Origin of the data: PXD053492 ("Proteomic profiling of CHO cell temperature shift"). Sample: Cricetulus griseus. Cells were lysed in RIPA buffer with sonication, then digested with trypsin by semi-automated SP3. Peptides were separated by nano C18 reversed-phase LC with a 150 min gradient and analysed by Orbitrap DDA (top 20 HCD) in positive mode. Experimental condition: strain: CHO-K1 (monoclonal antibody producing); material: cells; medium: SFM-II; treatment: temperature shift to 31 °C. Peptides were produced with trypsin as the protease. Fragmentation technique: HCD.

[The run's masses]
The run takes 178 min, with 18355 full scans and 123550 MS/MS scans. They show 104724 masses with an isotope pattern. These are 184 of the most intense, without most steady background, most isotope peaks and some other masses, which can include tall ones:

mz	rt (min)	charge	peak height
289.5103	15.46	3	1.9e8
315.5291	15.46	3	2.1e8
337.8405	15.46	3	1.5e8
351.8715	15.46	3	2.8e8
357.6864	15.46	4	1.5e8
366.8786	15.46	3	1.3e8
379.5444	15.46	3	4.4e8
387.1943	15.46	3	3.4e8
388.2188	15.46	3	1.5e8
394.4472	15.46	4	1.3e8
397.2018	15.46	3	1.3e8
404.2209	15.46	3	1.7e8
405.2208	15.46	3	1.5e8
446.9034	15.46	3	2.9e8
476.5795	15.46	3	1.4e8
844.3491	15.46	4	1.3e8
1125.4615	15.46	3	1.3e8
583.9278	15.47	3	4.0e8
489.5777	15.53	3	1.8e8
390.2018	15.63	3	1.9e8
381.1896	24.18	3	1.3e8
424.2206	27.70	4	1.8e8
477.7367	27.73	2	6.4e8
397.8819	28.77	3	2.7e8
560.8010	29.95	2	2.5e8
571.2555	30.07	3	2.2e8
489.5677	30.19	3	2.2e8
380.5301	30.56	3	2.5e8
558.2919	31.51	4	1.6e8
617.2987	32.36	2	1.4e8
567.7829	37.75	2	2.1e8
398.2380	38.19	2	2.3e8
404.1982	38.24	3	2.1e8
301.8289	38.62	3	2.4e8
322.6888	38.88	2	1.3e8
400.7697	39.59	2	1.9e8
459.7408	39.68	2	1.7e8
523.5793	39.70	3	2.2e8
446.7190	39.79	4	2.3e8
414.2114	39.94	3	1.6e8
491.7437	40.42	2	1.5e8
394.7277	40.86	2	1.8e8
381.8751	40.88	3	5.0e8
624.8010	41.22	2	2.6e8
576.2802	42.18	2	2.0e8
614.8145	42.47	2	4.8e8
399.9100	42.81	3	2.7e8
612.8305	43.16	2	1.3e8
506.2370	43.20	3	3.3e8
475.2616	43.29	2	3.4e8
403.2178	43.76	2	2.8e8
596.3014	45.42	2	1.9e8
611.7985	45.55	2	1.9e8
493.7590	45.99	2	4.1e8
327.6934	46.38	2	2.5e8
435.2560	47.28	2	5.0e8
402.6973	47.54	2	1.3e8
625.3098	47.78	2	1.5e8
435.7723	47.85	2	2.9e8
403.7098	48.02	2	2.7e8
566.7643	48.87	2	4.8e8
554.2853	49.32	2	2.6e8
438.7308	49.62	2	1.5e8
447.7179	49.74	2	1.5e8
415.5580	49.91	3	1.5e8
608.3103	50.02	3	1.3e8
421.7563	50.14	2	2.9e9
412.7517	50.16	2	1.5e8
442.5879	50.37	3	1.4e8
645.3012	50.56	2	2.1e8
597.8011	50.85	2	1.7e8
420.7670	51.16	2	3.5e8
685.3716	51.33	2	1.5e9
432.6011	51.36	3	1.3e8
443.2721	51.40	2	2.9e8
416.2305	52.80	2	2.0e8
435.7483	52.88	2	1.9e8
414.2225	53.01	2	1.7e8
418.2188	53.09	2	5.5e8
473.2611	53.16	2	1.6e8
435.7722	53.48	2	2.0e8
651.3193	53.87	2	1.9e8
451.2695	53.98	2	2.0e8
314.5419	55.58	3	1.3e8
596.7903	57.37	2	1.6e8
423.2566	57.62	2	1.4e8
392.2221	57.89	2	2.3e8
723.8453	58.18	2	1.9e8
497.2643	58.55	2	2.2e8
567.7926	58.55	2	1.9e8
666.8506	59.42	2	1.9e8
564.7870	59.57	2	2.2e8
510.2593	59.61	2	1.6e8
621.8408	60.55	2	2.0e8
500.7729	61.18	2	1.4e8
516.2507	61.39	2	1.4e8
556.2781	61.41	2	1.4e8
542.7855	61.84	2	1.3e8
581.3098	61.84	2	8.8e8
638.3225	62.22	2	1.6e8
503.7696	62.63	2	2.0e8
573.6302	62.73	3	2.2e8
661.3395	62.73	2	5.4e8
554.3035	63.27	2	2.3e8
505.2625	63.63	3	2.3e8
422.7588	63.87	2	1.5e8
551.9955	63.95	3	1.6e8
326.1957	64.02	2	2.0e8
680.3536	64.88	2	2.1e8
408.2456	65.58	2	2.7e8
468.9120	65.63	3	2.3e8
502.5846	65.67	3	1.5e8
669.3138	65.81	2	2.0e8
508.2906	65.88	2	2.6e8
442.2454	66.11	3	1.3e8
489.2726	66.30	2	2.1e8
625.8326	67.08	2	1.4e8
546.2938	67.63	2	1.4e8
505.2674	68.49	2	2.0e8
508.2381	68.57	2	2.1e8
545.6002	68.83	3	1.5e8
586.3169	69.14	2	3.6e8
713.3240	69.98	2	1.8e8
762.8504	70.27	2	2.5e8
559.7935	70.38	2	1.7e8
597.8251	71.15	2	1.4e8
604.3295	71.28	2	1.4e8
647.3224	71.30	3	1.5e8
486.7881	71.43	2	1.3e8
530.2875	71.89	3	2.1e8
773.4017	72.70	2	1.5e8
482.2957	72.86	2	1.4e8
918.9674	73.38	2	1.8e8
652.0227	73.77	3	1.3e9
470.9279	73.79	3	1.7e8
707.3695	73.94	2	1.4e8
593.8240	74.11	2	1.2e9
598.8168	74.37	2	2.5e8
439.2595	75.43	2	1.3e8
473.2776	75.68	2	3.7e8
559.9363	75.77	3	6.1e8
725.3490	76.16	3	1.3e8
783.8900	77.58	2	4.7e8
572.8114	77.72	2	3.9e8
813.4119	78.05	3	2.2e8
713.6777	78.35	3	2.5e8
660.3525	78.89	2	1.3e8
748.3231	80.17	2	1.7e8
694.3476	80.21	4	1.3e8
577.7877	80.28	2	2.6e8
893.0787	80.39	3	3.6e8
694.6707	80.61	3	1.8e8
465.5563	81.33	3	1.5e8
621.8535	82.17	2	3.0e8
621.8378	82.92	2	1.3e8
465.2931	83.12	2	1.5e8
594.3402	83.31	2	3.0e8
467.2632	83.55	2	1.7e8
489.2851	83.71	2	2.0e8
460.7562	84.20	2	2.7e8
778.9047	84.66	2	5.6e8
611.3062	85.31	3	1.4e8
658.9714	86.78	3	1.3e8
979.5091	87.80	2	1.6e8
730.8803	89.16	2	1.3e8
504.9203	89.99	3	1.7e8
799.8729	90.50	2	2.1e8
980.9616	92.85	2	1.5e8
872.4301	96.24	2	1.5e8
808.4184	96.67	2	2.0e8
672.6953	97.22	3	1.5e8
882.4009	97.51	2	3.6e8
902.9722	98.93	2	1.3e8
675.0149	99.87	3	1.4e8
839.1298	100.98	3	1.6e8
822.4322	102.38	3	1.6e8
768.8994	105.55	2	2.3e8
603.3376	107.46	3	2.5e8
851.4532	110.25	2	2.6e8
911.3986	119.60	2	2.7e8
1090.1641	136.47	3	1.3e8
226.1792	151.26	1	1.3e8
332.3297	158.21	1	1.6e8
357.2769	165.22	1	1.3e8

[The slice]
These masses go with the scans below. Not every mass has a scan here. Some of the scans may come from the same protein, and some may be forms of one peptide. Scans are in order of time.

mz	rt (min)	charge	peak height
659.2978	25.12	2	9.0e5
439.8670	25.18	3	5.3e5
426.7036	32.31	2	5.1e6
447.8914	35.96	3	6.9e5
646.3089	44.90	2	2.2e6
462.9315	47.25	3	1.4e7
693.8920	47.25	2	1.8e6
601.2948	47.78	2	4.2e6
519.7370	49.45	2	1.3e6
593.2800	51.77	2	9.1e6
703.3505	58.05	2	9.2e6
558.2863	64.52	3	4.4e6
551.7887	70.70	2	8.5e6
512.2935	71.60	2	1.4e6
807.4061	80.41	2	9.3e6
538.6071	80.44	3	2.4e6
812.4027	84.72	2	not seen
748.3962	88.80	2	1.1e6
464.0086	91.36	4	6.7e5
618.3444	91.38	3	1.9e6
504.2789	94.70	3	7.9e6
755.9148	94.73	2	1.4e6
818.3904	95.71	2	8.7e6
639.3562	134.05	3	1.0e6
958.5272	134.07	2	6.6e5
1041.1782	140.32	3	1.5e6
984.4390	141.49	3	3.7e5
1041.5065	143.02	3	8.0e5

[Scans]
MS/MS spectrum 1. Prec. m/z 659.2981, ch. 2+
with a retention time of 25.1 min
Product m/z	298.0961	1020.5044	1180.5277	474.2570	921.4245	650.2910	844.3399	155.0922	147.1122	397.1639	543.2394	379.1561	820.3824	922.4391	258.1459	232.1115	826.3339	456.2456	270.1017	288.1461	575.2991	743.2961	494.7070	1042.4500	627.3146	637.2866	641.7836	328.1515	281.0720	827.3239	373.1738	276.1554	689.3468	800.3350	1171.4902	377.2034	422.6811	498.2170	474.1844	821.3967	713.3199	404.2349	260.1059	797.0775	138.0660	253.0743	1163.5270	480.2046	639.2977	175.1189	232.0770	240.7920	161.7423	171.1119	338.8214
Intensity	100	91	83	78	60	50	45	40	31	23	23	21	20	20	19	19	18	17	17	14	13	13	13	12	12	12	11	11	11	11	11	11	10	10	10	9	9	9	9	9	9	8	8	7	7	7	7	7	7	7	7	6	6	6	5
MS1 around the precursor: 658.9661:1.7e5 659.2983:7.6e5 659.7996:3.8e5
Candidate sequences:
  HC[Carbamidomethyl]VTMNTPTEK (prob. 99%)
From: Leucine-rich PPR motif-containing protein, mitochondrial (Lrpprc, G3GV47)
Peak identities: 298.0961 b(2)+, 1020.5044 y(9)+, 1180.5277 y(10)+, 474.2570 y(4)+, 921.4245 y(8)+, 650.2910 p-H2O++, 844.3399 b(7)+, 147.1122 y(1)+, 397.1639 b(3)+, 379.1561 b(3)-H2O+, 820.3824 y(7)+, 258.1459 y(2)-H2O+, 232.1115 int(C[Carbamidomethyl]V-CO), 826.3339 b(7)-H2O+, 456.2456 y(4)-H2O+, 270.1017 a(2)+, 575.2991 y(5)+, 743.2961 b(6)+, 1042.4500 b(9)+, 328.1515 int(PTE), 827.3239 b(7)-NH3+, 276.1554 y(2)+, 689.3468 y(6)+, 1171.4902 b(10)+, 377.2034 y(3)+, 422.6811 b(7)++, 498.2170 b(4)+, 260.1059 int(C[Carbamidomethyl]V), 1163.5270 y(10)-NH3+, 480.2046 b(4)-H2O+

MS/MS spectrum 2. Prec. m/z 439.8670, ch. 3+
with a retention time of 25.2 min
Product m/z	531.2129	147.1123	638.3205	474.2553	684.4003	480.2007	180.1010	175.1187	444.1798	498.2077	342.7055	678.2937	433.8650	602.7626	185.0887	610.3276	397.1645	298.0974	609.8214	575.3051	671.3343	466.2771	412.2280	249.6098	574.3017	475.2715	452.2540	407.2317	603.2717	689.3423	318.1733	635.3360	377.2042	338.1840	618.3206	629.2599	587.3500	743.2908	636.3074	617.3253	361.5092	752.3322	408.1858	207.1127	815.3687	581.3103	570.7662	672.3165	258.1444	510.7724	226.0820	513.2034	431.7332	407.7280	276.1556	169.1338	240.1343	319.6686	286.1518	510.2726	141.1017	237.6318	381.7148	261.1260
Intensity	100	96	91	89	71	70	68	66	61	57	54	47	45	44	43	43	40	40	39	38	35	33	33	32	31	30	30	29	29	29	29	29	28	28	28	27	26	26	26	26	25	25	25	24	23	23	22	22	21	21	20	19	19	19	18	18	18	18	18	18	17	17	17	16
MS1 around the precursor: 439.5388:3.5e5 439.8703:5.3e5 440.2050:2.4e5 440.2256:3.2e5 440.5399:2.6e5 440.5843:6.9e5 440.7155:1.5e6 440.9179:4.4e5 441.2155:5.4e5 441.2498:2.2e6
Same neutral mass as scan 1, at another charge and at about the same time. The peaks in common include that scan's b(4)+, b(6)+, y(1)+, y(2)+, y(3)+, y(4)+, y(5)+ and y(6)+.
Candidate sequences:
  HC[Carbamidomethyl]VTMNTPTEK (prob. 99%)
From: Leucine-rich PPR motif-containing protein, mitochondrial (Lrpprc, G3GV47)
Peak identities: 147.1123 y(1)+, 474.2553 y(4)+, 480.2007 b(4)-H2O+, 180.1010 y(3)-H2O++, 498.2077 b(4)+, 433.8650 p-H2O+++, 397.1645 b(3)+, 298.0974 b(2)+, 575.3051 y(5)+, 671.3343 y(6)-H2O+, 249.6098 b(4)++, 689.3423 y(6)+, 377.2042 y(3)+, 629.2599 b(5)+, 743.2908 b(6)+, 672.3165 y(6)-NH3+, 258.1444 y(2)-H2O+, 513.2034 b(9)-NH3++, 276.1556 y(2)+, 237.6318 y(4)++
Probable second peptide in the scan: RGDDSFGDKYR/3 at m/z 439.21, with 175.1187 y(1)+, 338.1840 y(2)+, 444.1798 b(4)+, 466.2771 y(3)+, 531.2129 b(5)+, 638.3205 y(5)+

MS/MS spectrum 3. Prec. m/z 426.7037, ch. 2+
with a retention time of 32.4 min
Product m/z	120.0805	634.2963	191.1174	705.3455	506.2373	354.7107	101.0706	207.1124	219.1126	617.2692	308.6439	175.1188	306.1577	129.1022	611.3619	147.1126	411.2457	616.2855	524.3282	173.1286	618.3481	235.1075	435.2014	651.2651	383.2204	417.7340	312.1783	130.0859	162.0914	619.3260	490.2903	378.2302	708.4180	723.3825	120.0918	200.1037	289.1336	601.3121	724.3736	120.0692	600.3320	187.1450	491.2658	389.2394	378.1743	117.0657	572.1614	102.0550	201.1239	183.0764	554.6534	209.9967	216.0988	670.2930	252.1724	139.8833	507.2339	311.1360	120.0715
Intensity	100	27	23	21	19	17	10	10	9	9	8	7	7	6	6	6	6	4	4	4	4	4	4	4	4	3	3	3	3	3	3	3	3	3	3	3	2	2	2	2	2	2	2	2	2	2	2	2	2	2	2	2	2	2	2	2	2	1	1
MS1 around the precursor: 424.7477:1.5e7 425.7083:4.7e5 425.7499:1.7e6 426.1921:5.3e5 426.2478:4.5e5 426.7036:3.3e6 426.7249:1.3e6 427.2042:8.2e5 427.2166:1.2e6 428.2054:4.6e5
Candidate sequences:
  FAQAEMR (prob. 99%)
From: Leucine-rich PPR motif-containing protein, mitochondrial (Lrpprc, G3GV47)
Peak identities: 120.0805 immonium F, 634.2963 y(5)+, 191.1174 a(2)+, 506.2373 y(4)+, 101.0706 immonium Q, 219.1126 b(2)+, 617.2692 y(5)-NH3+, 308.6439 y(5)-H2O++, 175.1188 y(1)+, 306.1577 y(2)+, 616.2855 y(5)-H2O+, 435.2014 y(3)+, 200.1037 int(AQ), 289.1336 y(2)-NH3+, 102.0550 immonium E

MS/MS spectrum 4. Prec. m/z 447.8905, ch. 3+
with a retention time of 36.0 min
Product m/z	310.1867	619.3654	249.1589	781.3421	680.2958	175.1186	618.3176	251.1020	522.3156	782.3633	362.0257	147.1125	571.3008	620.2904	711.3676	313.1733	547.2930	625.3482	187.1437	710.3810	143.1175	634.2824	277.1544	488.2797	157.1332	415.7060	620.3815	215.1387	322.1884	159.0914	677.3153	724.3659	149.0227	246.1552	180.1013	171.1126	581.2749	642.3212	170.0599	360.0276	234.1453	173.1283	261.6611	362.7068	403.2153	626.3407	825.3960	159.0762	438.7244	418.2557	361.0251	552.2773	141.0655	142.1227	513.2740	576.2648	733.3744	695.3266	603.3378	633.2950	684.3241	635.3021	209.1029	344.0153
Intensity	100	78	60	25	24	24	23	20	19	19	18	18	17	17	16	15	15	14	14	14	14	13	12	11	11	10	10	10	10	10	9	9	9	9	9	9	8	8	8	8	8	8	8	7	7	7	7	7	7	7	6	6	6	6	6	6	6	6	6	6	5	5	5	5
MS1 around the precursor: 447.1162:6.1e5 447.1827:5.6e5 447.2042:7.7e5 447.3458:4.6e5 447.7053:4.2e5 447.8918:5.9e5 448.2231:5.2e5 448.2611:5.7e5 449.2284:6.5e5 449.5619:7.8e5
Candidate sequences:
  RDLQEEPAPMR (prob. 90%)
From: Leucine-rich PPR motif-containing protein, mitochondrial (Lrpprc, G3GV47)
Peak identities: 175.1186 y(1)+, 571.3008 y(5)+, 642.3212 b(5)+, 403.2153 y(3)+, 513.2740 b(4)+

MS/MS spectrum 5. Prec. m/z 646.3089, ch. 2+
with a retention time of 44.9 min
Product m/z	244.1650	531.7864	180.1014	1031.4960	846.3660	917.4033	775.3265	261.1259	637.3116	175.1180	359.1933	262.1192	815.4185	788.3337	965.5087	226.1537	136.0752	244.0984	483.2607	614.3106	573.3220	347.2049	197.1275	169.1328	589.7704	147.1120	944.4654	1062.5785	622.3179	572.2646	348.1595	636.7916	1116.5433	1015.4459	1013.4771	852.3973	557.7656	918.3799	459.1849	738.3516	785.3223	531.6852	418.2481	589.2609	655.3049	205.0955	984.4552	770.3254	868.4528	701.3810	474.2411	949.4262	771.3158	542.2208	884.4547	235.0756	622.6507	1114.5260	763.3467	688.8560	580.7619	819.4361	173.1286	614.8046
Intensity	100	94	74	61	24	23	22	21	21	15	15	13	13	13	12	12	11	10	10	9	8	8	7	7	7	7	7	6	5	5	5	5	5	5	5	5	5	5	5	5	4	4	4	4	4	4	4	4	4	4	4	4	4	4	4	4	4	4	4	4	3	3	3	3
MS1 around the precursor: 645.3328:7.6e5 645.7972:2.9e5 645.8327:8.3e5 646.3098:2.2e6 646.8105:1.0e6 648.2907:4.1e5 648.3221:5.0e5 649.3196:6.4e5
Candidate sequences:
  LM[Oxidation]SENQTIDPK (prob. 99%)
From: Leucine-rich PPR motif-containing protein, mitochondrial (Lrpprc, G3GV47)
Peak identities: 244.1650 y(2)+, 1031.4960 y(9)+, 261.1259 b(2)+, 637.3116 p-H2O++, 359.1933 y(3)+, 815.4185 y(7)+, 226.1537 y(2)-H2O+, 614.3106 p-CH4SO++, 573.3220 y(5)+, 197.1275 b(2)-CH4SO+, 589.7704 y(10)++, 147.1120 y(1)+, 944.4654 y(8)+, 348.1595 b(3)+, 1013.4771 y(9)-H2O+, 459.1849 b(4)-H2O+, 655.3049 b(6)-CH4SO+, 984.4552 b(9)-CH4SO+, 701.3810 y(6)+, 580.7619 y(10)-H2O++
Probable second peptide in the scan: FGGLAAGEDNGQR/2 at m/z 646.31, with 175.1180 y(1)+, 205.0955 b(2)+, 262.1192 b(3)+, 474.2411 y(4)+, 775.3265 y(7)+, 846.3660 y(8)+, 917.4033 y(9)+

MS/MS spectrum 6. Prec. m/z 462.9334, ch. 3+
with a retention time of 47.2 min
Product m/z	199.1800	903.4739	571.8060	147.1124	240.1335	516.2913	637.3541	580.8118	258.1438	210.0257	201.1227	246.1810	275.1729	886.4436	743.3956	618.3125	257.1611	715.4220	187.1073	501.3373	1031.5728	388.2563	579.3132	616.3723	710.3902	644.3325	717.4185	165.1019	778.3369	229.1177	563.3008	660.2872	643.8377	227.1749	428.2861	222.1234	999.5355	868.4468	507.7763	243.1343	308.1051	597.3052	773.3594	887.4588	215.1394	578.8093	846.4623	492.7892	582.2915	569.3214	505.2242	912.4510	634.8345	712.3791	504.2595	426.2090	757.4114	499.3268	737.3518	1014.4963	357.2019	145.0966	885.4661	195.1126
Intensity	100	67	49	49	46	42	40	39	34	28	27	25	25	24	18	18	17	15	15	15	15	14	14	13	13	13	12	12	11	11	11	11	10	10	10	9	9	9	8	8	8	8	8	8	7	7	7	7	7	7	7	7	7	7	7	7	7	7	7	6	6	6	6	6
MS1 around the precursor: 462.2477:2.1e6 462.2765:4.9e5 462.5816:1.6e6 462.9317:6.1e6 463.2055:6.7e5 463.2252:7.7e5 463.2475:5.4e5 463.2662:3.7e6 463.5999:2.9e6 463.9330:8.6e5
Candidate sequences:
  LIEKGETDLIQK (prob. 99%)
From: Leucine-rich PPR motif-containing protein, mitochondrial (Lrpprc, G3GV47)
Peak identities: 199.1800 a(2)+, 903.4739 y(8)+, 571.8060 y(10)-H2O++, 147.1124 y(1)+, 516.2913 y(9)++, 637.3541 y(11)++, 580.8118 y(10)++, 258.1438 y(2)-NH3+, 201.1227 int(DL-CO), 275.1729 y(2)+, 886.4436 b(8)+, 257.1611 y(2)-H2O+, 501.3373 y(4)+, 1031.5728 y(9)+, 388.2563 y(3)+, 616.3723 y(5)+, 717.4185 y(6)+, 229.1177 int(DL), 227.1749 b(2)+, 999.5355 b(9)+, 868.4468 b(8)-H2O+, 507.7763 y(9)-NH3++, 243.1343 int(IE), 215.1394 int(IE-CO), 846.4623 y(7)+, 885.4661 y(8)-H2O+

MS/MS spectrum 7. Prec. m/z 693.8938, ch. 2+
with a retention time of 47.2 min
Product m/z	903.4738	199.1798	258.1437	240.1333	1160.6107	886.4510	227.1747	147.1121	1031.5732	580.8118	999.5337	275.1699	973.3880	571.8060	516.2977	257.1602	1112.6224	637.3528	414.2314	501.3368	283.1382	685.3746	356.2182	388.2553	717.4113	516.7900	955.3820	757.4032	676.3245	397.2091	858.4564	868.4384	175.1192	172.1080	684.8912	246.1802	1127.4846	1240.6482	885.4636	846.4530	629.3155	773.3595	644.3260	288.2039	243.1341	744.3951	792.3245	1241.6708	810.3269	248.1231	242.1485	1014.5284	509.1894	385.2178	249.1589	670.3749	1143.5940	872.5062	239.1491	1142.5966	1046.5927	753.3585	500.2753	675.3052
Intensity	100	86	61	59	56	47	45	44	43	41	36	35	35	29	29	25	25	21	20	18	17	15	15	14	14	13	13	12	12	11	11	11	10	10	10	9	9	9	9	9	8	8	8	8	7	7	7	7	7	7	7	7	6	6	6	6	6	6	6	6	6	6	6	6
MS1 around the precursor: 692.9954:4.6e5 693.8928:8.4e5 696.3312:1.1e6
Same neutral mass as scan 6, in a different charge state and at about the same time. Shared peaks include scan 6's y(4)+, y(6)+, y(7)+, y(8)+, y(9)+, y(9)++, y(10)++ and y(11)++.
Candidate sequences:
  LIEKGETDLIQK (prob. 99%)
From: Leucine-rich PPR motif-containing protein, mitochondrial (Lrpprc, G3GV47)
Peak identities: 903.4738 y(8)+, 199.1798 a(2)+, 258.1437 y(2)-NH3+, 1160.6107 y(10)+, 886.4510 b(8)+, 227.1747 b(2)+, 147.1121 y(1)+, 1031.5732 y(9)+, 580.8118 y(10)++, 999.5337 b(9)+, 275.1699 y(2)+, 571.8060 y(10)-H2O++, 516.2977 y(9)++, 257.1602 y(2)-H2O+, 1112.6224 b(10)+, 637.3528 y(11)++, 501.3368 y(4)+, 685.3746 p-NH3++, 356.2182 b(3)+, 388.2553 y(3)+, 717.4113 y(6)+, 858.4564 a(8)+, 868.4384 b(8)-H2O+, 684.8912 p-H2O++, 885.4636 y(8)-H2O+, 846.4530 y(7)+, 243.1341 int(IE), 242.1485 int(IQ), 670.3749 b(6)+, 1143.5940 y(10)-NH3+, 1142.5966 y(10)-H2O+, 500.2753 b(9)++

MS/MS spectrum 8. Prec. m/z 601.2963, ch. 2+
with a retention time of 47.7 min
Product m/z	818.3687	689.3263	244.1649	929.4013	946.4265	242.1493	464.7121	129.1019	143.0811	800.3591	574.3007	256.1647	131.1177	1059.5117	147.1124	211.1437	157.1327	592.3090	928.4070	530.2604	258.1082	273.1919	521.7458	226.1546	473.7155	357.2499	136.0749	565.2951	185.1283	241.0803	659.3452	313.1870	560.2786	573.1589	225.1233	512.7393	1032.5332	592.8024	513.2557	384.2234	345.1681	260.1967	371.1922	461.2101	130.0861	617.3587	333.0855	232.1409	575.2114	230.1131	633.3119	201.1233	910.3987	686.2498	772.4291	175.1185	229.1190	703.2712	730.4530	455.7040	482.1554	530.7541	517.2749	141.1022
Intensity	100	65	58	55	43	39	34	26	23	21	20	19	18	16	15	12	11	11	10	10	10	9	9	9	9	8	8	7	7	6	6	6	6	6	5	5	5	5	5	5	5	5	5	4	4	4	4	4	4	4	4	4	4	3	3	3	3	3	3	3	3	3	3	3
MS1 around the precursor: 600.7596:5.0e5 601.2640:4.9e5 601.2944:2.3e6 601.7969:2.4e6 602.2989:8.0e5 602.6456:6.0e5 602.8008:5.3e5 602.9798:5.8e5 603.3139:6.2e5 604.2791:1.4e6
Candidate sequences:
  AALQEN[Deamidated]GC[Carbamidomethyl]LPK (prob. 99%)
From: Leucine-rich PPR motif-containing protein, mitochondrial (Lrpprc, G3GV47)
Peak identities: 818.3687 y(7)+, 689.3263 y(6)+, 244.1649 y(2)+, 929.4013 y(8)-NH3+, 946.4265 y(8)+, 242.1493 int(LQ), 464.7121 y(8)-H2O++, 129.1019 y(1)-H2O+, 143.0811 b(2)+, 800.3591 y(7)-H2O+, 574.3007 y(5)+, 256.1647 b(3)+, 1059.5117 y(9)+, 147.1124 y(1)+, 211.1437 int(LP), 157.1327 int(AL-CO), 530.2604 y(9)++, 258.1082 int(QE), 521.7458 y(9)-NH3++, 226.1546 y(2)-H2O+, 473.7155 y(8)++, 357.2499 y(3)+, 185.1283 int(AL), 313.1870 int(ALQ), 384.2234 b(4)+, 345.1681 y(6)++, 371.1922 int(LQE), 130.0861 y(1)-NH3+, 333.0855 int(N[Deamidated]GC[Carbamidomethyl]), 230.1131 int(QE-CO), 517.2749 y(4)+

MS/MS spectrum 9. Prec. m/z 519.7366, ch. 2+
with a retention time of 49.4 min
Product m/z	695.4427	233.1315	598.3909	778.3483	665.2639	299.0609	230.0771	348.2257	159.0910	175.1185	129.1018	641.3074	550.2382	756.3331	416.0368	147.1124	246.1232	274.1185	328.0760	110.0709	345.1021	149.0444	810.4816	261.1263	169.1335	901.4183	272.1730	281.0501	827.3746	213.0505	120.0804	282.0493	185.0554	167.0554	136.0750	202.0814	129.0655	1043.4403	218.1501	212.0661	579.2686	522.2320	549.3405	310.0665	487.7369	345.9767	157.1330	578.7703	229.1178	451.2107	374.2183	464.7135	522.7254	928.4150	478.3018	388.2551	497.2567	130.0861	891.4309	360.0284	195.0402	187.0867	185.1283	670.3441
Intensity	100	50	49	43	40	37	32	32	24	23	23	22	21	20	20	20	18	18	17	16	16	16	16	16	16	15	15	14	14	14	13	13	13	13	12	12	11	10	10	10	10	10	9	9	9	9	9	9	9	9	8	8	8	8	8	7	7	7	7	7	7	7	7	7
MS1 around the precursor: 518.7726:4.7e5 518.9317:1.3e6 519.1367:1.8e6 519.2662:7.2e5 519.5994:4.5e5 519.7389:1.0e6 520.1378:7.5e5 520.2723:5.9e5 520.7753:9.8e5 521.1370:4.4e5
Candidate sequences:
  M[Oxidation]LLDTC[Carbamidomethyl]NR (prob. 99%)
From: Leucine-rich PPR motif-containing protein, mitochondrial (Lrpprc, G3GV47)
Peak identities: 233.1315 a(2)+, 778.3483 y(6)+, 665.2639 y(5)+, 175.1185 y(1)+, 550.2382 y(4)+, 261.1263 b(2)+, 487.7369 p-CH4SO++, 891.4309 y(7)+
Probable second peptide in the scan: GASWIDTADGSANHR/3 at m/z 519.91, with 129.0655 b(2)+, 497.2567 y(4)+, 641.3074 y(6)+, 756.3331 y(7)+, 827.3746 y(8)+, 928.4150 y(9)+, 1043.4403 y(10)+

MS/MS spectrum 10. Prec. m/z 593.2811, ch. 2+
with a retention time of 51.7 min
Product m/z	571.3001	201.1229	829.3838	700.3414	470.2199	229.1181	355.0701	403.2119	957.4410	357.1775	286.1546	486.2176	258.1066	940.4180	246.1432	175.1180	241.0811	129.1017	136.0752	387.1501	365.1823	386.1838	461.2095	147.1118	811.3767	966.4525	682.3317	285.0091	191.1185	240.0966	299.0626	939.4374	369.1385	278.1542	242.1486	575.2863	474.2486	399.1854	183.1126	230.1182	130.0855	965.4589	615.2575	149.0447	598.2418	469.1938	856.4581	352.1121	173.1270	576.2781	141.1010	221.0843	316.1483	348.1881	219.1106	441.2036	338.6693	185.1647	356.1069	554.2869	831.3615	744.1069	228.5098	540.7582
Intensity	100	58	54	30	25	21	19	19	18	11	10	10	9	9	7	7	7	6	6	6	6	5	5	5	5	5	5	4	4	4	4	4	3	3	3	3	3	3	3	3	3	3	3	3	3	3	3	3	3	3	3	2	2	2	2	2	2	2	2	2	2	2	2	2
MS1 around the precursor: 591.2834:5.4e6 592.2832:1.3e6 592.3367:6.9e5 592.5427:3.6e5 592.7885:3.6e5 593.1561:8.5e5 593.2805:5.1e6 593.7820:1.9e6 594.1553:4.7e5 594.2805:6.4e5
Compared with scan 4, the neutral mass is about 156.10 Da lighter. Shared peaks include that scan's y(1)+, y(3)+ and y(5)+. Shifted by that mass: that scan's b(4)+ to 357.1775 (b(3)+ here), b(5)+ to 486.2176 (b(4)+ here).
Candidate sequences:
  DLQEEPAPMR (prob. 99%)
From: Leucine-rich PPR motif-containing protein, mitochondrial (Lrpprc, G3GV47)
Peak identities: 571.3001 y(5)+, 201.1229 a(2)+, 829.3838 y(7)+, 700.3414 y(6)+, 470.2199 y(8)-H2O++, 229.1181 b(2)+, 403.2119 y(3)+, 957.4410 y(8)+, 357.1775 b(3)+, 286.1546 y(5)++, 486.2176 b(4)+, 258.1066 int(QE), 940.4180 y(8)-NH3+, 175.1180 y(1)+, 387.1501 int(QEE), 386.1838 y(3)-NH3+, 811.3767 y(7)-H2O+, 682.3317 y(6)-H2O+, 240.0966 int(QE-H2O), 939.4374 y(8)-H2O+, 369.1385 int(QEE-H2O), 242.1486 int(LQ), 474.2486 y(4)+, 615.2575 b(5)+, 598.2418 b(5)-NH3+, 469.1938 b(4)-NH3+

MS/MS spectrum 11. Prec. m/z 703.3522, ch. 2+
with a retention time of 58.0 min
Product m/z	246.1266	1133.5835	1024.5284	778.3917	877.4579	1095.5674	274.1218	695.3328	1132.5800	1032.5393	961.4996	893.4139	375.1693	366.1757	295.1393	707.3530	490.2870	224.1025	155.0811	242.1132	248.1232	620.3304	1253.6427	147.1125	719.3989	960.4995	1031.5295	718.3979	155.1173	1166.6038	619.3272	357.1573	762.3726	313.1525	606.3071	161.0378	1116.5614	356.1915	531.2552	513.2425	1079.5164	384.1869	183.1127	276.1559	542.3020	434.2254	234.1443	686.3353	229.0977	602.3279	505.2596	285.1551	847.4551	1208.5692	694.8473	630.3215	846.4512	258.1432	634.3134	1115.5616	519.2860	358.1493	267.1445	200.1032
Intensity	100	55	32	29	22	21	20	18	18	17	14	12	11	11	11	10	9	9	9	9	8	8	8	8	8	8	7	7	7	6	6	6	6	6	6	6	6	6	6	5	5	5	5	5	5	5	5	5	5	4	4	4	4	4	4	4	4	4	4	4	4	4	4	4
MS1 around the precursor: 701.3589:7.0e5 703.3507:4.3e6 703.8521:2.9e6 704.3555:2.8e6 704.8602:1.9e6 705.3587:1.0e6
Candidate sequences:
  C[Carbamidomethyl]ITANQVETLEK (prob. 99%)
From: Leucine-rich PPR motif-containing protein, mitochondrial (Lrpprc, G3GV47)
Peak identities: 246.1266 a(2)+, 274.1218 b(2)+, 1132.5800 y(10)+, 375.1693 b(3)+, 490.2870 y(4)+, 147.1125 y(1)+, 960.4995 y(8)+, 1031.5295 y(9)+, 718.3979 y(6)+, 619.3272 y(5)+, 357.1573 b(3)-H2O+, 276.1559 y(2)+, 847.4551 y(7)+ isotope, 846.4512 y(7)+, 258.1432 y(2)-H2O+, 1115.5616 y(10)-NH3+
Probable second peptide in the scan: QAESVMQDLGSSR/2 at m/z 704.32, with 200.1032 b(2)+, 519.2860 y(5)+, 634.3134 y(6)+, 762.3726 y(7)+, 893.4139 y(8)+, 1079.5164 y(10)+

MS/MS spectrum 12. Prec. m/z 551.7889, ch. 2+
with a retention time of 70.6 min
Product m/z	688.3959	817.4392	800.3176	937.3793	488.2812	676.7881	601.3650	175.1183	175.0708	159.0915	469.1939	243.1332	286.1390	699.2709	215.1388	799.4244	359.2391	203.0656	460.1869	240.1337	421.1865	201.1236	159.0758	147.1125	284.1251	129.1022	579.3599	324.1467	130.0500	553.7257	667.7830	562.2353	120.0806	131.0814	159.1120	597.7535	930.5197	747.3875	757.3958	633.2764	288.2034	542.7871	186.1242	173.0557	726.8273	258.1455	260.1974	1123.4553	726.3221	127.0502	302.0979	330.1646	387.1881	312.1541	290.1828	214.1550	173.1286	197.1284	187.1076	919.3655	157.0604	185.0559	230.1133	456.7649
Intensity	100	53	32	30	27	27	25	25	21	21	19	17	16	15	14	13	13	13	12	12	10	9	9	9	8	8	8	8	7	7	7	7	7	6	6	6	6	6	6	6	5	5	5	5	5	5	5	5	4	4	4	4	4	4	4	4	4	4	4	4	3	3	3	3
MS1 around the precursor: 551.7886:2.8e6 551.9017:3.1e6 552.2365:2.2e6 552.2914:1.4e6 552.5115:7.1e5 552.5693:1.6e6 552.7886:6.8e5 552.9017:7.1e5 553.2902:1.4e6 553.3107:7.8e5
Candidate sequences:
  GDLESIEAIR (prob. 99%)
From: Leucine-rich PPR motif-containing protein, mitochondrial (Lrpprc, G3GV47)
Peak identities: 688.3959 y(6)+, 817.4392 y(7)+, 488.2812 y(4)+, 601.3650 y(5)+, 175.1183 y(1)+, 243.1332 int(LE), 286.1390 b(3)+, 215.1388 int(LE-CO), 799.4244 y(7)-H2O+, 359.2391 y(3)+, 201.1236 int(SI), 930.5197 y(8)+, 288.2034 y(2)+, 542.7871 p-H2O++, 173.0557 b(2)+, 258.1455 a(3)+, 726.3221 b(7)-H2O+, 330.1646 int(LES), 312.1541 int(LES-H2O), 173.1286 int(SI-CO)
Probable second peptide in the scan: DSVSAAWHTYDMDR/3 at m/z 551.90, with 203.0656 b(2)+, 421.1865 y(3)+, 699.2709 y(5)+, 800.3176 y(6)+, 937.3793 y(7)+, 1123.4553 y(8)+

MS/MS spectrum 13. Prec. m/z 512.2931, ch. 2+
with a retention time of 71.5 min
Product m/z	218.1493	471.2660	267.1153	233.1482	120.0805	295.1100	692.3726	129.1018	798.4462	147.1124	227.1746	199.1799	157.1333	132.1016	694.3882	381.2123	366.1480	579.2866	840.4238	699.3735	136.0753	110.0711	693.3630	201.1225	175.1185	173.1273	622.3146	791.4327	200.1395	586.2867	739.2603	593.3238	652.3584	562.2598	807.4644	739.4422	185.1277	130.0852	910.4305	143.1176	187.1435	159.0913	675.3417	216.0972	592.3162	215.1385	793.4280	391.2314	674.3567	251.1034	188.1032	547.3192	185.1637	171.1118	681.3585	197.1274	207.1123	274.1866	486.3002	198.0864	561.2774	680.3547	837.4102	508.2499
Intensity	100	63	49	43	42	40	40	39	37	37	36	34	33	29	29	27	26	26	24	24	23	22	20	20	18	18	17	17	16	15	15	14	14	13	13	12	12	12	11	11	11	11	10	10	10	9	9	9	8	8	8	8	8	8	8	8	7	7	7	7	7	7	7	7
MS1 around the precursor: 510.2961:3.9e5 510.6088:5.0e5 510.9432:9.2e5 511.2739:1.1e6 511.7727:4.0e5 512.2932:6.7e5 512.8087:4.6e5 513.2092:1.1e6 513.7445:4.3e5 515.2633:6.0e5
Candidate sequences:
  QLHEAIVTL (prob. 99%)
From: Leucine-rich PPR motif-containing protein, mitochondrial (Lrpprc, G3GV47)
Peak identities: 233.1482 y(2)+, 692.3726 b(6)+, 132.1016 y(1)+, 579.2866 b(5)+, 110.0711 immonium H, 791.4327 b(7)+, 562.2598 b(5)-NH3+, 675.3417 b(6)-NH3+, 215.1385 y(2)-H2O+, 674.3567 b(6)-H2O+, 561.2774 b(5)-H2O+, 508.2499 b(4)+

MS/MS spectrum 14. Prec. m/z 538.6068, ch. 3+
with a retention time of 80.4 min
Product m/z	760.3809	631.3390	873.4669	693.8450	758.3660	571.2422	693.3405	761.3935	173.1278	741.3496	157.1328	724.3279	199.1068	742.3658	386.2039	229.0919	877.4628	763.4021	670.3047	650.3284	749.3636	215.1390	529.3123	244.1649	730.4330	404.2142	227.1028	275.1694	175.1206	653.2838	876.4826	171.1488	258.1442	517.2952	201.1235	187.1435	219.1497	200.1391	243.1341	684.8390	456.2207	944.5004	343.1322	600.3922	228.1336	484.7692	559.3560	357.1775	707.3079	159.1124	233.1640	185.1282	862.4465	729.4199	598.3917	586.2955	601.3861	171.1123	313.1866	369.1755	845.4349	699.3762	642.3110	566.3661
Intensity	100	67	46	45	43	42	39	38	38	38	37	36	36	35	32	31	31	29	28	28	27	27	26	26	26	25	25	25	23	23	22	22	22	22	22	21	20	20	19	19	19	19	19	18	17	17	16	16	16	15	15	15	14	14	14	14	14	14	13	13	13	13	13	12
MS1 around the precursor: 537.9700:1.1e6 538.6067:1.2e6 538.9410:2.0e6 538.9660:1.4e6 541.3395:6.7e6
Candidate sequences:
  NNNIDVAIENIEQK (prob. 99%)
From: Leucine-rich PPR motif-containing protein, mitochondrial (Lrpprc, G3GV47)
Peak identities: 760.3809 y(6)+, 631.3390 y(5)+, 873.4669 y(7)+, 571.2422 b(5)+, 741.3496 b(7)+, 724.3279 b(7)-NH3+, 742.3658 y(6)-H2O+, 386.2039 y(3)-H2O+, 229.0919 b(2)+, 670.3047 b(6)+, 404.2142 y(3)+, 275.1694 y(2)+, 653.2838 b(6)-NH3+, 258.1442 y(2)-NH3+, 517.2952 y(4)+, 456.2207 b(4)+, 944.5004 y(8)+, 343.1322 b(3)+, 357.1775 int(IEN)

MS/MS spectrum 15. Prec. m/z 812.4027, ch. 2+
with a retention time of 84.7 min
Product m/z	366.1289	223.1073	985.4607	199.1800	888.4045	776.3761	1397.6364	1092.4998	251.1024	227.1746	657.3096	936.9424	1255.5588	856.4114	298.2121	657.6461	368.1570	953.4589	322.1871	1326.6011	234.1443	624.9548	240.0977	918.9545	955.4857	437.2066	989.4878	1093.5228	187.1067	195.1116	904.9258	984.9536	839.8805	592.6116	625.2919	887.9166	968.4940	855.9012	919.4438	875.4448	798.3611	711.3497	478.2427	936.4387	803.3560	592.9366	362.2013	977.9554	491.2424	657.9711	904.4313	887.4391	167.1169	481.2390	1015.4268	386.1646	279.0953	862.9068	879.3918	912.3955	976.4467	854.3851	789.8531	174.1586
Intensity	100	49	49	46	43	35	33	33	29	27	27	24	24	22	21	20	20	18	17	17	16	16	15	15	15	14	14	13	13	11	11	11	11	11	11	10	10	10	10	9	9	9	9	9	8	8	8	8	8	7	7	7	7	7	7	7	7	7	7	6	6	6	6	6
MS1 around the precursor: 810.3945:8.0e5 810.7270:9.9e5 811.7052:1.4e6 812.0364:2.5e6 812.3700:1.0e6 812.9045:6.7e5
Candidate sequences:
  LIAAYCNVGDIEGASK (prob. 99%)
From: Leucine-rich PPR motif-containing protein, mitochondrial (Lrpprc, G3GV47)
Peak identities: 199.1800 a(2)+, 776.3761 y(8)+, 1397.6364 y(14)+, 1092.4998 y(11)+, 227.1746 b(2)+, 1255.5588 y(12)+, 298.2121 b(3)+, 1326.6011 y(13)+, 234.1443 y(2)+, 989.4878 y(10)+, 875.4448 y(9)+, 362.2013 y(4)+, 491.2424 y(5)+, 887.4391 b(9)-H2O+, 386.1646 int(NVGD)

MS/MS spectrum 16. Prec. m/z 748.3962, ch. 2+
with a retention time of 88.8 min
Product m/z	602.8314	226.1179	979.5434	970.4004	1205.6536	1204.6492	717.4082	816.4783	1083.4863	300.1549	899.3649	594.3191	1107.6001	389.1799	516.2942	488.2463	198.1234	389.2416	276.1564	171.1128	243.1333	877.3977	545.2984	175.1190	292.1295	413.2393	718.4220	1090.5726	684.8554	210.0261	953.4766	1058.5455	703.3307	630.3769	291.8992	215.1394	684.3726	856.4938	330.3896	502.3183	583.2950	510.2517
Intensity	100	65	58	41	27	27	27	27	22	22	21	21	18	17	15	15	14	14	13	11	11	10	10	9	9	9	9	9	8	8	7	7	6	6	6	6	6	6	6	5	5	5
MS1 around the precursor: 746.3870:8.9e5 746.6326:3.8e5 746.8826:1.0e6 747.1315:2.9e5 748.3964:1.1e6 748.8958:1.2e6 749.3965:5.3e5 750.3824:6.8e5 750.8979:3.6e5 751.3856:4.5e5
Candidate sequences:
  AGYPQYVSQILEK (prob. 90%)
From: Leucine-rich PPR motif-containing protein, mitochondrial (Lrpprc, G3GV47)
Peak identities: 602.8314 y(10)++, 226.1179 int(PQ), 979.5434 y(8)+, 1205.6536 y(10)+ isotope, 1204.6492 y(10)+, 717.4082 y(6)+, 816.4783 y(7)+, 594.3191 y(10)-NH3++, 1107.6001 y(9)+, 389.1799 b(4)+, 488.2463 int(PQYV), 198.1234 int(PQ-CO), 389.2416 y(3)+, 276.1564 y(2)+, 243.1333 int(LE), 545.2984 y(9)-H2O++, 292.1295 b(3)+, 1090.5726 y(9)-NH3+, 630.3769 y(5)+, 215.1394 int(LE-CO), 684.3726 y(11)++, 502.3183 y(4)+

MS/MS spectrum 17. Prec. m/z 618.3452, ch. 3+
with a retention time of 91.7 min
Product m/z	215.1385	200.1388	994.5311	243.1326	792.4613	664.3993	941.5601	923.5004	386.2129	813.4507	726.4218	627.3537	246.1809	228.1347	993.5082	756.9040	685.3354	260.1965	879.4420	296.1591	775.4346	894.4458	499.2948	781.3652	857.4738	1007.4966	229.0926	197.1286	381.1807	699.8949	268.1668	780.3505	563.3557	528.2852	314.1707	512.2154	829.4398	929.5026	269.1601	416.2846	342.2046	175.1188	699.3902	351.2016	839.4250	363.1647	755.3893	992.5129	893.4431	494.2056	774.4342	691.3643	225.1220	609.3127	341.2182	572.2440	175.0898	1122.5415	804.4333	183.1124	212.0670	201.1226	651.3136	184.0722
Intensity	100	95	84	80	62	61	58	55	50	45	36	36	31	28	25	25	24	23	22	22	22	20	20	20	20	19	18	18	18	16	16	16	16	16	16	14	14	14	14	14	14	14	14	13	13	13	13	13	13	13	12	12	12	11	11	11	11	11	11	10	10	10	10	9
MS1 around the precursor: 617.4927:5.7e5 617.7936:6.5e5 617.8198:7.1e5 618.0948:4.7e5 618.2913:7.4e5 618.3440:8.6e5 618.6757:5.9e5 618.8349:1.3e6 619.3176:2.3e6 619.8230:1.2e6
Candidate sequences:
  NLLDGYHVPELIKDVK (prob. 90%)
From: Leucine-rich PPR motif-containing protein, mitochondrial (Lrpprc, G3GV47)
Peak identities: 200.1388 a(2)+, 941.5601 y(8)+, 813.4507 y(14)++, 246.1809 y(2)+, 228.1347 b(2)+, 756.9040 y(13)++, 894.4458 b(8)-H2O+, 699.8949 y(12)++ isotope, 342.2046 int(LLD), 699.3902 y(12)++, 341.2182 b(3)+, 804.4333 b(14)++
Probable second peptide in the scan: ELAMQTFGVLK/2 at m/z 618.84, with 243.1326 b(2)+, 260.1965 y(2)+, 314.1707 b(3)+, 416.2846 y(4)+, 563.3557 y(5)+, 664.3993 y(6)+, 792.4613 y(7)+, 923.5004 y(8)+

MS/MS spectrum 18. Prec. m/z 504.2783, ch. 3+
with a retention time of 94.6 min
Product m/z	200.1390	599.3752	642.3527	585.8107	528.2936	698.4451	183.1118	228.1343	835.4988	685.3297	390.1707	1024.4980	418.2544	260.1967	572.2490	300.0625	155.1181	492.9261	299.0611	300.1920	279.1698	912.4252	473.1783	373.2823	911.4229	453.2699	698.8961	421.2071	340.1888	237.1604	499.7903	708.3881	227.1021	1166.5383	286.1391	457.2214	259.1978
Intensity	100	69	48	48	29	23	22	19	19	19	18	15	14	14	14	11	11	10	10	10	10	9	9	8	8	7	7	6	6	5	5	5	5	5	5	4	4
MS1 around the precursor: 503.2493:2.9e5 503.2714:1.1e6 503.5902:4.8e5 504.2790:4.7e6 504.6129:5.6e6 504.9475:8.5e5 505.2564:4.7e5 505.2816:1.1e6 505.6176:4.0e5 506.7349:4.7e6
Compared with scan 17, this peptide measures about 342.20 Da lighter. Shared peaks include scan 17's b(2)+. Shifted by that mass, divided by the ion's charge: that scan's y(12)++ to 528.2936 (y(9)++ here), y(13)++ to 585.8107 (y(10)++ here), y(14)++ to 642.3527 (y(11)++ here).
Candidate sequences:
  NLLDGYHVPELIK (prob. 99%)
From: Leucine-rich PPR motif-containing protein, mitochondrial (Lrpprc, G3GV47)
Peak identities: 200.1390 a(2)+, 599.3752 y(5)+, 642.3527 y(11)++, 585.8107 y(10)++, 528.2936 y(9)++, 698.4451 y(6)+, 228.1343 b(2)+, 835.4988 y(7)+, 418.2544 y(7)++, 260.1967 y(2)+, 300.1920 y(5)++, 473.1783 int(DGYH), 373.2823 y(3)+, 453.2699 int(PELI), 698.8961 y(12)++, 340.1888 int(PEL), 499.7903 y(8)++, 227.1021 int(PE), 286.1391 int(LDG), 457.2214 int(GYHV)

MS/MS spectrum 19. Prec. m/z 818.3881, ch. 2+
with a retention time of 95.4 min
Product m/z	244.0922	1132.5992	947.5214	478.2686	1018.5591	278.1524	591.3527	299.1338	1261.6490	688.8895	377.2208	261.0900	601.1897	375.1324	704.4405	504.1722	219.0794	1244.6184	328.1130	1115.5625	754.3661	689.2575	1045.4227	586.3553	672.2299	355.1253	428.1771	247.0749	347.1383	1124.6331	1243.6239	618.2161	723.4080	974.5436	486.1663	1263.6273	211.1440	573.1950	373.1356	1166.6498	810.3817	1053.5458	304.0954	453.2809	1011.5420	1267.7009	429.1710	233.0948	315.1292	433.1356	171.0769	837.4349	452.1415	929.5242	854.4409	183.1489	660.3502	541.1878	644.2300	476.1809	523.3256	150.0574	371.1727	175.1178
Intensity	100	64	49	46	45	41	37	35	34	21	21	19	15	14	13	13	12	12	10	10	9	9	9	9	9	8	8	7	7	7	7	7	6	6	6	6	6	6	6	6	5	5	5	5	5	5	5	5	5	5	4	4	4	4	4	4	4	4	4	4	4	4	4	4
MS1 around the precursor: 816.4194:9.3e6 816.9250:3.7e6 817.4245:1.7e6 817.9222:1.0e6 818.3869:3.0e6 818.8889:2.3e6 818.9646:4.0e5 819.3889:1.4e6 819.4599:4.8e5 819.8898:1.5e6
Candidate sequences:
  AGDMENAENILTVMK (prob. 99%)
From: Leucine-rich PPR motif-containing protein, mitochondrial (Lrpprc, G3GV47)
Peak identities: 244.0922 b(3)+, 1132.5992 y(10)+, 947.5214 y(8)+, 478.2686 y(4)+, 1018.5591 y(9)+, 278.1524 y(2)+, 591.3527 y(5)+, 1261.6490 y(11)+, 377.2208 y(3)+, 261.0900 int(ME), 601.1897 b(6)-NH3+, 375.1324 b(4)+, 704.4405 y(6)+, 504.1722 b(5)+, 219.0794 int(DM-CO), 1244.6184 y(11)-NH3+, 754.3661 y(13)++, 689.2575 b(7)+, 1045.4227 b(10)+, 672.2299 b(7)-NH3+, 247.0749 int(DM), 347.1383 a(4)+, 1243.6239 y(11)-H2O+, 618.2161 b(6)+, 486.1663 b(5)-H2O+, 304.0954 int(GDM), 429.1710 int(NAEN), 233.0948 int(ME-CO), 315.1292 int(ENA), 433.1356 int(GDME), 476.1809 a(5)+

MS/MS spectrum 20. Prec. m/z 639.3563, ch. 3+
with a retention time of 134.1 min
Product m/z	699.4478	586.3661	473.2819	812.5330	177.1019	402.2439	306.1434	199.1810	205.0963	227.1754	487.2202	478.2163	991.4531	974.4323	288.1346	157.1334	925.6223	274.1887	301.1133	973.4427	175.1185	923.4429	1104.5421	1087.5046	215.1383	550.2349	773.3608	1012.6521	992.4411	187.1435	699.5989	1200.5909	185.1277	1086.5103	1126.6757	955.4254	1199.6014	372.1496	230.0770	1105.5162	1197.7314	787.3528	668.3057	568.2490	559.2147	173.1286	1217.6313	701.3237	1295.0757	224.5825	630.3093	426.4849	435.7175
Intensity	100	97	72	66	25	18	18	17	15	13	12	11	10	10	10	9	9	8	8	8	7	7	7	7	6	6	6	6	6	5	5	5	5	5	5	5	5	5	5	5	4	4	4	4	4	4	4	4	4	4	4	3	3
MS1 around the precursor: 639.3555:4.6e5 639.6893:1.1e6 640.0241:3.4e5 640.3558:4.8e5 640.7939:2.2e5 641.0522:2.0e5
Candidate sequences:
  GFTLNDAANSLLIIAQVR (prob. 99%)
From: Leucine-rich PPR motif-containing protein, mitochondrial (Lrpprc, G3GV47)
Peak identities: 699.4478 y(6)+, 586.3661 y(5)+, 473.2819 y(4)+, 812.5330 y(7)+, 177.1019 a(2)+, 402.2439 y(3)+, 306.1434 b(3)+, 199.1810 int(LL-CO), 205.0963 b(2)+, 227.1754 int(LL), 991.4531 b(10)+, 974.4323 b(10)-NH3+, 288.1346 b(3)-H2O+, 157.1334 int(IA-CO), 925.6223 y(8)+, 274.1887 y(2)+, 301.1133 int(NDA), 973.4427 b(10)-H2O+, 175.1185 y(1)+, 1104.5421 b(11)+, 1087.5046 b(11)-NH3+, 215.1383 int(TL), 1012.6521 y(9)+, 187.1435 int(TL-CO), 1200.5909 b(12)-NH3+, 185.1277 int(IA), 1086.5103 b(11)-H2O+, 1126.6757 y(10)+, 1199.6014 b(12)-H2O+, 372.1496 int(NDAA), 230.0770 int(ND), 1197.7314 y(11)+, 1217.6313 b(12)+, 701.3237 b(7)-H2O+

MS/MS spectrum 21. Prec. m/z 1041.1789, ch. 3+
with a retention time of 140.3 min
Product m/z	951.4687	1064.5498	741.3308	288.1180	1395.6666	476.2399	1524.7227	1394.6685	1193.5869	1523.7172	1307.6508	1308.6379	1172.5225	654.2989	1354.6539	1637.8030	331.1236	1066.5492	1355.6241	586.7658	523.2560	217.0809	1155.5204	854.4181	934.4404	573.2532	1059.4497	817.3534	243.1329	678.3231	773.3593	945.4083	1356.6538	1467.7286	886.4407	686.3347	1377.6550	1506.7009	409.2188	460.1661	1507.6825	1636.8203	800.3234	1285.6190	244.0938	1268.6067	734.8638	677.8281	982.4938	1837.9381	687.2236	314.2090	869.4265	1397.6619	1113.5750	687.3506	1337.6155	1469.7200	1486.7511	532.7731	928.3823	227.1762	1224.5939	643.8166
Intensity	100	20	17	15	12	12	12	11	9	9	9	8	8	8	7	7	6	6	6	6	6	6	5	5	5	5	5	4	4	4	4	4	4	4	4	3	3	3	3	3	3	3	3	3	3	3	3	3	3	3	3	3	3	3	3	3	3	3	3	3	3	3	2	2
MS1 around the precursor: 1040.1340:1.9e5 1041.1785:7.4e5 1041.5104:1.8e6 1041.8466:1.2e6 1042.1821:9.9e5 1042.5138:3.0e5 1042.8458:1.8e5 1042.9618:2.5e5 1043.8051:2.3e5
Candidate sequences:
  SEAMNGNLQNILSLLESNELPLSMNSFR (prob. 99%)
From: Leucine-rich PPR motif-containing protein, mitochondrial (Lrpprc, G3GV47)
Peak identities: 951.4687 y(8)+, 1064.5498 y(9)+, 741.3308 y(6)+, 288.1180 b(3)+, 1395.6666 y(12)+ isotope, 476.2399 y(8)++, 1524.7227 y(13)+ isotope, 1394.6685 y(12)+, 1193.5869 y(10)+, 1523.7172 y(13)+, 1307.6508 y(11)+, 1172.5225 b(11)+, 654.2989 y(5)+, 1354.6539 b(13)-H2O+, 331.1236 int(ESN), 1355.6241 b(13)-NH3+, 523.2560 y(4)+, 217.0809 b(2)+, 1155.5204 b(11)-NH3+, 854.4181 y(7)+, 934.4404 y(8)-NH3+, 1059.4497 b(10)+, 817.3534 b(8)+, 243.1329 int(LE), 945.4083 b(9)+, 1467.7286 b(14)-H2O+, 1377.6550 y(12)-NH3+, 1506.7009 y(13)-NH3+, 409.2188 y(3)+, 460.1661 int(ESNE), 800.3234 b(8)-NH3+, 1285.6190 b(12)+, 244.0938 int(NE), 1268.6067 b(12)-NH3+, 314.2090 int(ILS), 532.7731 y(9)++, 928.3823 b(9)-NH3+, 227.1762 int(IL)

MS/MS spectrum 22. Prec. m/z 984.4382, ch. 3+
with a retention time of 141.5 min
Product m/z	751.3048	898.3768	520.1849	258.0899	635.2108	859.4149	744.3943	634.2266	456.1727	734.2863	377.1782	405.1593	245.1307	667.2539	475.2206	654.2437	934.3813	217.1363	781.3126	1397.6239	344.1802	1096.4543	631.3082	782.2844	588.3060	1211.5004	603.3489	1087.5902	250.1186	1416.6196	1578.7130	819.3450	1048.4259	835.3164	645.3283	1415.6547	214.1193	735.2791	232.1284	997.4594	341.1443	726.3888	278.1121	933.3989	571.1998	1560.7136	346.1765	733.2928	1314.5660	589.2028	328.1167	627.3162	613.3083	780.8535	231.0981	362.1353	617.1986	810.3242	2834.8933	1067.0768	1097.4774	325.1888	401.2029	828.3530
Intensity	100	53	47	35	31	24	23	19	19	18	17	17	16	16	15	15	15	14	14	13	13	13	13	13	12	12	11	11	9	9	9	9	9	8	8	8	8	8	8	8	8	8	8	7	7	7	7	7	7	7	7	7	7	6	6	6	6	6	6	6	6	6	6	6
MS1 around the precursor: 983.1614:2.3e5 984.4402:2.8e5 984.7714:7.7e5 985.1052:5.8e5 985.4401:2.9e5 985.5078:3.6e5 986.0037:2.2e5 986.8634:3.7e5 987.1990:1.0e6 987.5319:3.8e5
Candidate sequences:
  IMTELGVDPDQDTYVNYVFPC[Carbamidomethyl]FDNV (prob. 99%)
From: Leucine-rich PPR motif-containing protein, mitochondrial (Lrpprc, G3GV47)
Peak identities: 751.3048 y(6)+, 898.3768 y(7)+, 520.1849 int(PC[Carbamidomethyl]FD), 258.0899 int(PC[Carbamidomethyl]), 859.4149 b(8)+, 744.3943 b(7)+, 634.2266 int(PC[Carbamidomethyl]FDN), 456.1727 int(DPDQ), 734.2863 y(6)-NH3+, 377.1782 int(YVN), 405.1593 int(FPC[Carbamidomethyl]), 245.1307 b(2)+, 475.2206 b(4)+, 654.2437 y(5)+, 217.1363 a(2)+, 1397.6239 b(13)-H2O+, 344.1802 int(TEL), 588.3060 b(5)+, 250.1186 int(NY-CO), 1578.7130 b(14)+, 645.3283 b(6)+, 1415.6547 b(13)+, 214.1193 y(2)-H2O+, 232.1284 y(2)+, 997.4594 y(8)+, 341.1443 int(PDQ), 726.3888 b(7)-H2O+, 278.1121 int(NY), 1560.7136 b(14)-H2O+, 346.1765 b(3)+, 733.2928 y(6)-H2O+, 1314.5660 b(12)+, 627.3162 b(6)-H2O+, 231.0981 int(TE), 362.1353 int(MTE), 401.2029 int(TELG)

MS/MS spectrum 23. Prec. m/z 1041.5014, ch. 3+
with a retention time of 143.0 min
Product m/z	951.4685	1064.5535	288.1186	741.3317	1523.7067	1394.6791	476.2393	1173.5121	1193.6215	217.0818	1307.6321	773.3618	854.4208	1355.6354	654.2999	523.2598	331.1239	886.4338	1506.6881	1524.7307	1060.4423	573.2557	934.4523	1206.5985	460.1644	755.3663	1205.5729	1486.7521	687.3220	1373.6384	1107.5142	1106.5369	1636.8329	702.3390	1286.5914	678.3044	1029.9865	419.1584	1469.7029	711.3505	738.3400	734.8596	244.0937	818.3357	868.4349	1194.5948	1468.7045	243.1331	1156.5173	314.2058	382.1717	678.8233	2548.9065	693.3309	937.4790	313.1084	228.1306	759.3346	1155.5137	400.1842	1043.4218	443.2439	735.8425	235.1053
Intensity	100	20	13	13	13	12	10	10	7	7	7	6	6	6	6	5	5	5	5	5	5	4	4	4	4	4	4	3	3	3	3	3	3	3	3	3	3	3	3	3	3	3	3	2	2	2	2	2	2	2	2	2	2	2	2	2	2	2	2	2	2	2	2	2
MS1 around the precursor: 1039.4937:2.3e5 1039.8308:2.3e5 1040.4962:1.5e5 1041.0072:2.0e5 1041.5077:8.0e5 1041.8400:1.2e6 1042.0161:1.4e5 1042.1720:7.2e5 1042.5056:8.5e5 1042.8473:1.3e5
Relative to scan 21, the neutral mass is about 0.97 Da heavier. The peaks in common include scan 21's y(6)+, y(7)+, y(8)+, y(8)++, y(9)+, y(11)+, y(12)+ and y(13)+. Shifted by that mass: scan 21's b(8)+ to 818.3357, b(11)+ to 1173.5121, b(12)+ to 1286.5914.
Candidate sequences:
  SEAMN[Deamidated]GNLQNILSLLESNELPLSMNSFR (prob. 80%)
  SEAMNGN[Deamidated]LQNILSLLESNELPLSMNSFR (prob. 15%)
From: Leucine-rich PPR motif-containing protein, mitochondrial (Lrpprc, G3GV47)
Peak identities for the first candidate: 951.4685 y(8)+, 1064.5535 y(9)+, 288.1186 b(3)+, 741.3317 y(6)+, 1523.7067 y(13)+, 1394.6791 y(12)+, 476.2393 y(8)++, 1173.5121 b(11)+, 217.0818 b(2)+, 1307.6321 y(11)+, 854.4208 y(7)+, 1355.6354 b(13)-H2O+, 654.2999 y(5)+, 523.2598 y(4)+, 331.1239 int(ESN), 1506.6881 y(13)-NH3+, 1060.4423 b(10)+, 934.4523 y(8)-NH3+, 460.1644 int(ESNE), 1373.6384 b(13)+, 1286.5914 b(12)+, 419.1584 b(4)+, 1469.7029 b(14)-NH3+, 244.0937 int(NE), 818.3357 b(8)+, 1468.7045 b(14)-H2O+, 243.1331 int(LE), 1156.5173 b(11)-H2O+ isotope, 314.2058 int(ILS), 1155.5137 b(11)-H2O+, 400.1842 int(N[Deamidated]GNL), 1043.4218 b(10)-NH3+, 235.1053 int(SF)

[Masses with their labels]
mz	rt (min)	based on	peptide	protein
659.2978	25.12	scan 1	HC[Carbamidomethyl]VTMNTPTEK	Lrpprc
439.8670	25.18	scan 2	HC[Carbamidomethyl]VTMNTPTEK	Lrpprc
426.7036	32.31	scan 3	FAQAEMR	Lrpprc
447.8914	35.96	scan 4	RDLQEEPAPMR	Lrpprc
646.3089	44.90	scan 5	LM[Oxidation]SENQTIDPK	Lrpprc
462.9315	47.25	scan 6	LIEKGETDLIQK	Lrpprc
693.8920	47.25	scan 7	LIEKGETDLIQK	Lrpprc
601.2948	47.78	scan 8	AALQEN[Deamidated]GC[Carbamidomethyl]LPK	Lrpprc
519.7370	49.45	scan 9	M[Oxidation]LLDTC[Carbamidomethyl]NR	Lrpprc
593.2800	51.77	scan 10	DLQEEPAPMR	Lrpprc
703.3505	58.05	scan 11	C[Carbamidomethyl]ITANQVETLEK	Lrpprc
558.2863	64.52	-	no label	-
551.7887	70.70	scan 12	GDLESIEAIR	Lrpprc
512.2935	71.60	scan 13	QLHEAIVTL	Lrpprc
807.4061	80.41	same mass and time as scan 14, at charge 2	NNNIDVAIENIEQK	Lrpprc
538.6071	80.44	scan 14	NNNIDVAIENIEQK	Lrpprc
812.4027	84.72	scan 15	LIAAYCNVGDIEGASK	Lrpprc
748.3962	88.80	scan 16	AGYPQYVSQILEK	Lrpprc
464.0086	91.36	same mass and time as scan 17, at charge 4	NLLDGYHVPELIKDVK	Lrpprc
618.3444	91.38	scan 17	NLLDGYHVPELIKDVK	Lrpprc
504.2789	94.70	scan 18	NLLDGYHVPELIK	Lrpprc
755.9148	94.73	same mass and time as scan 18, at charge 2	NLLDGYHVPELIK	Lrpprc
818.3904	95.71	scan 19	AGDMENAENILTVMK	Lrpprc
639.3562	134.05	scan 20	GFTLNDAANSLLIIAQVR	Lrpprc
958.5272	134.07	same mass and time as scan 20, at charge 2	GFTLNDAANSLLIIAQVR	Lrpprc
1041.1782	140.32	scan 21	SEAMNGNLQNILSLLESNELPLSMNSFR	Lrpprc
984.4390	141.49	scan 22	IMTELGVDPDQDTYVNYVFPC[Carbamidomethyl]FDNV	Lrpprc
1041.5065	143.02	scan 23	SEAMN[Deamidated]GNLQNILSLLESNELPLSMNSFR (site uncertain)	Lrpprc

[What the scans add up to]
- Scans 1, 2, 3, 4, 5, 6, 7, 8, 9, 10, 11, 12, 13, 14, 15, 16, 17, 18, 19, 20, 21, 22 and 23: 20 peptides of Leucine-rich PPR motif-containing protein, mitochondrial (Lrpprc, G3GV47). These scans cover residues 66-76, 202-217, 244-258, 314-326, 378-388, 463-487, 492-502, 506-540, 627-642, 806-814, 864-875, 929-940, 1037-1044, 1098-1115, 1152-1161 and 1188-1212 of its 1392 residues.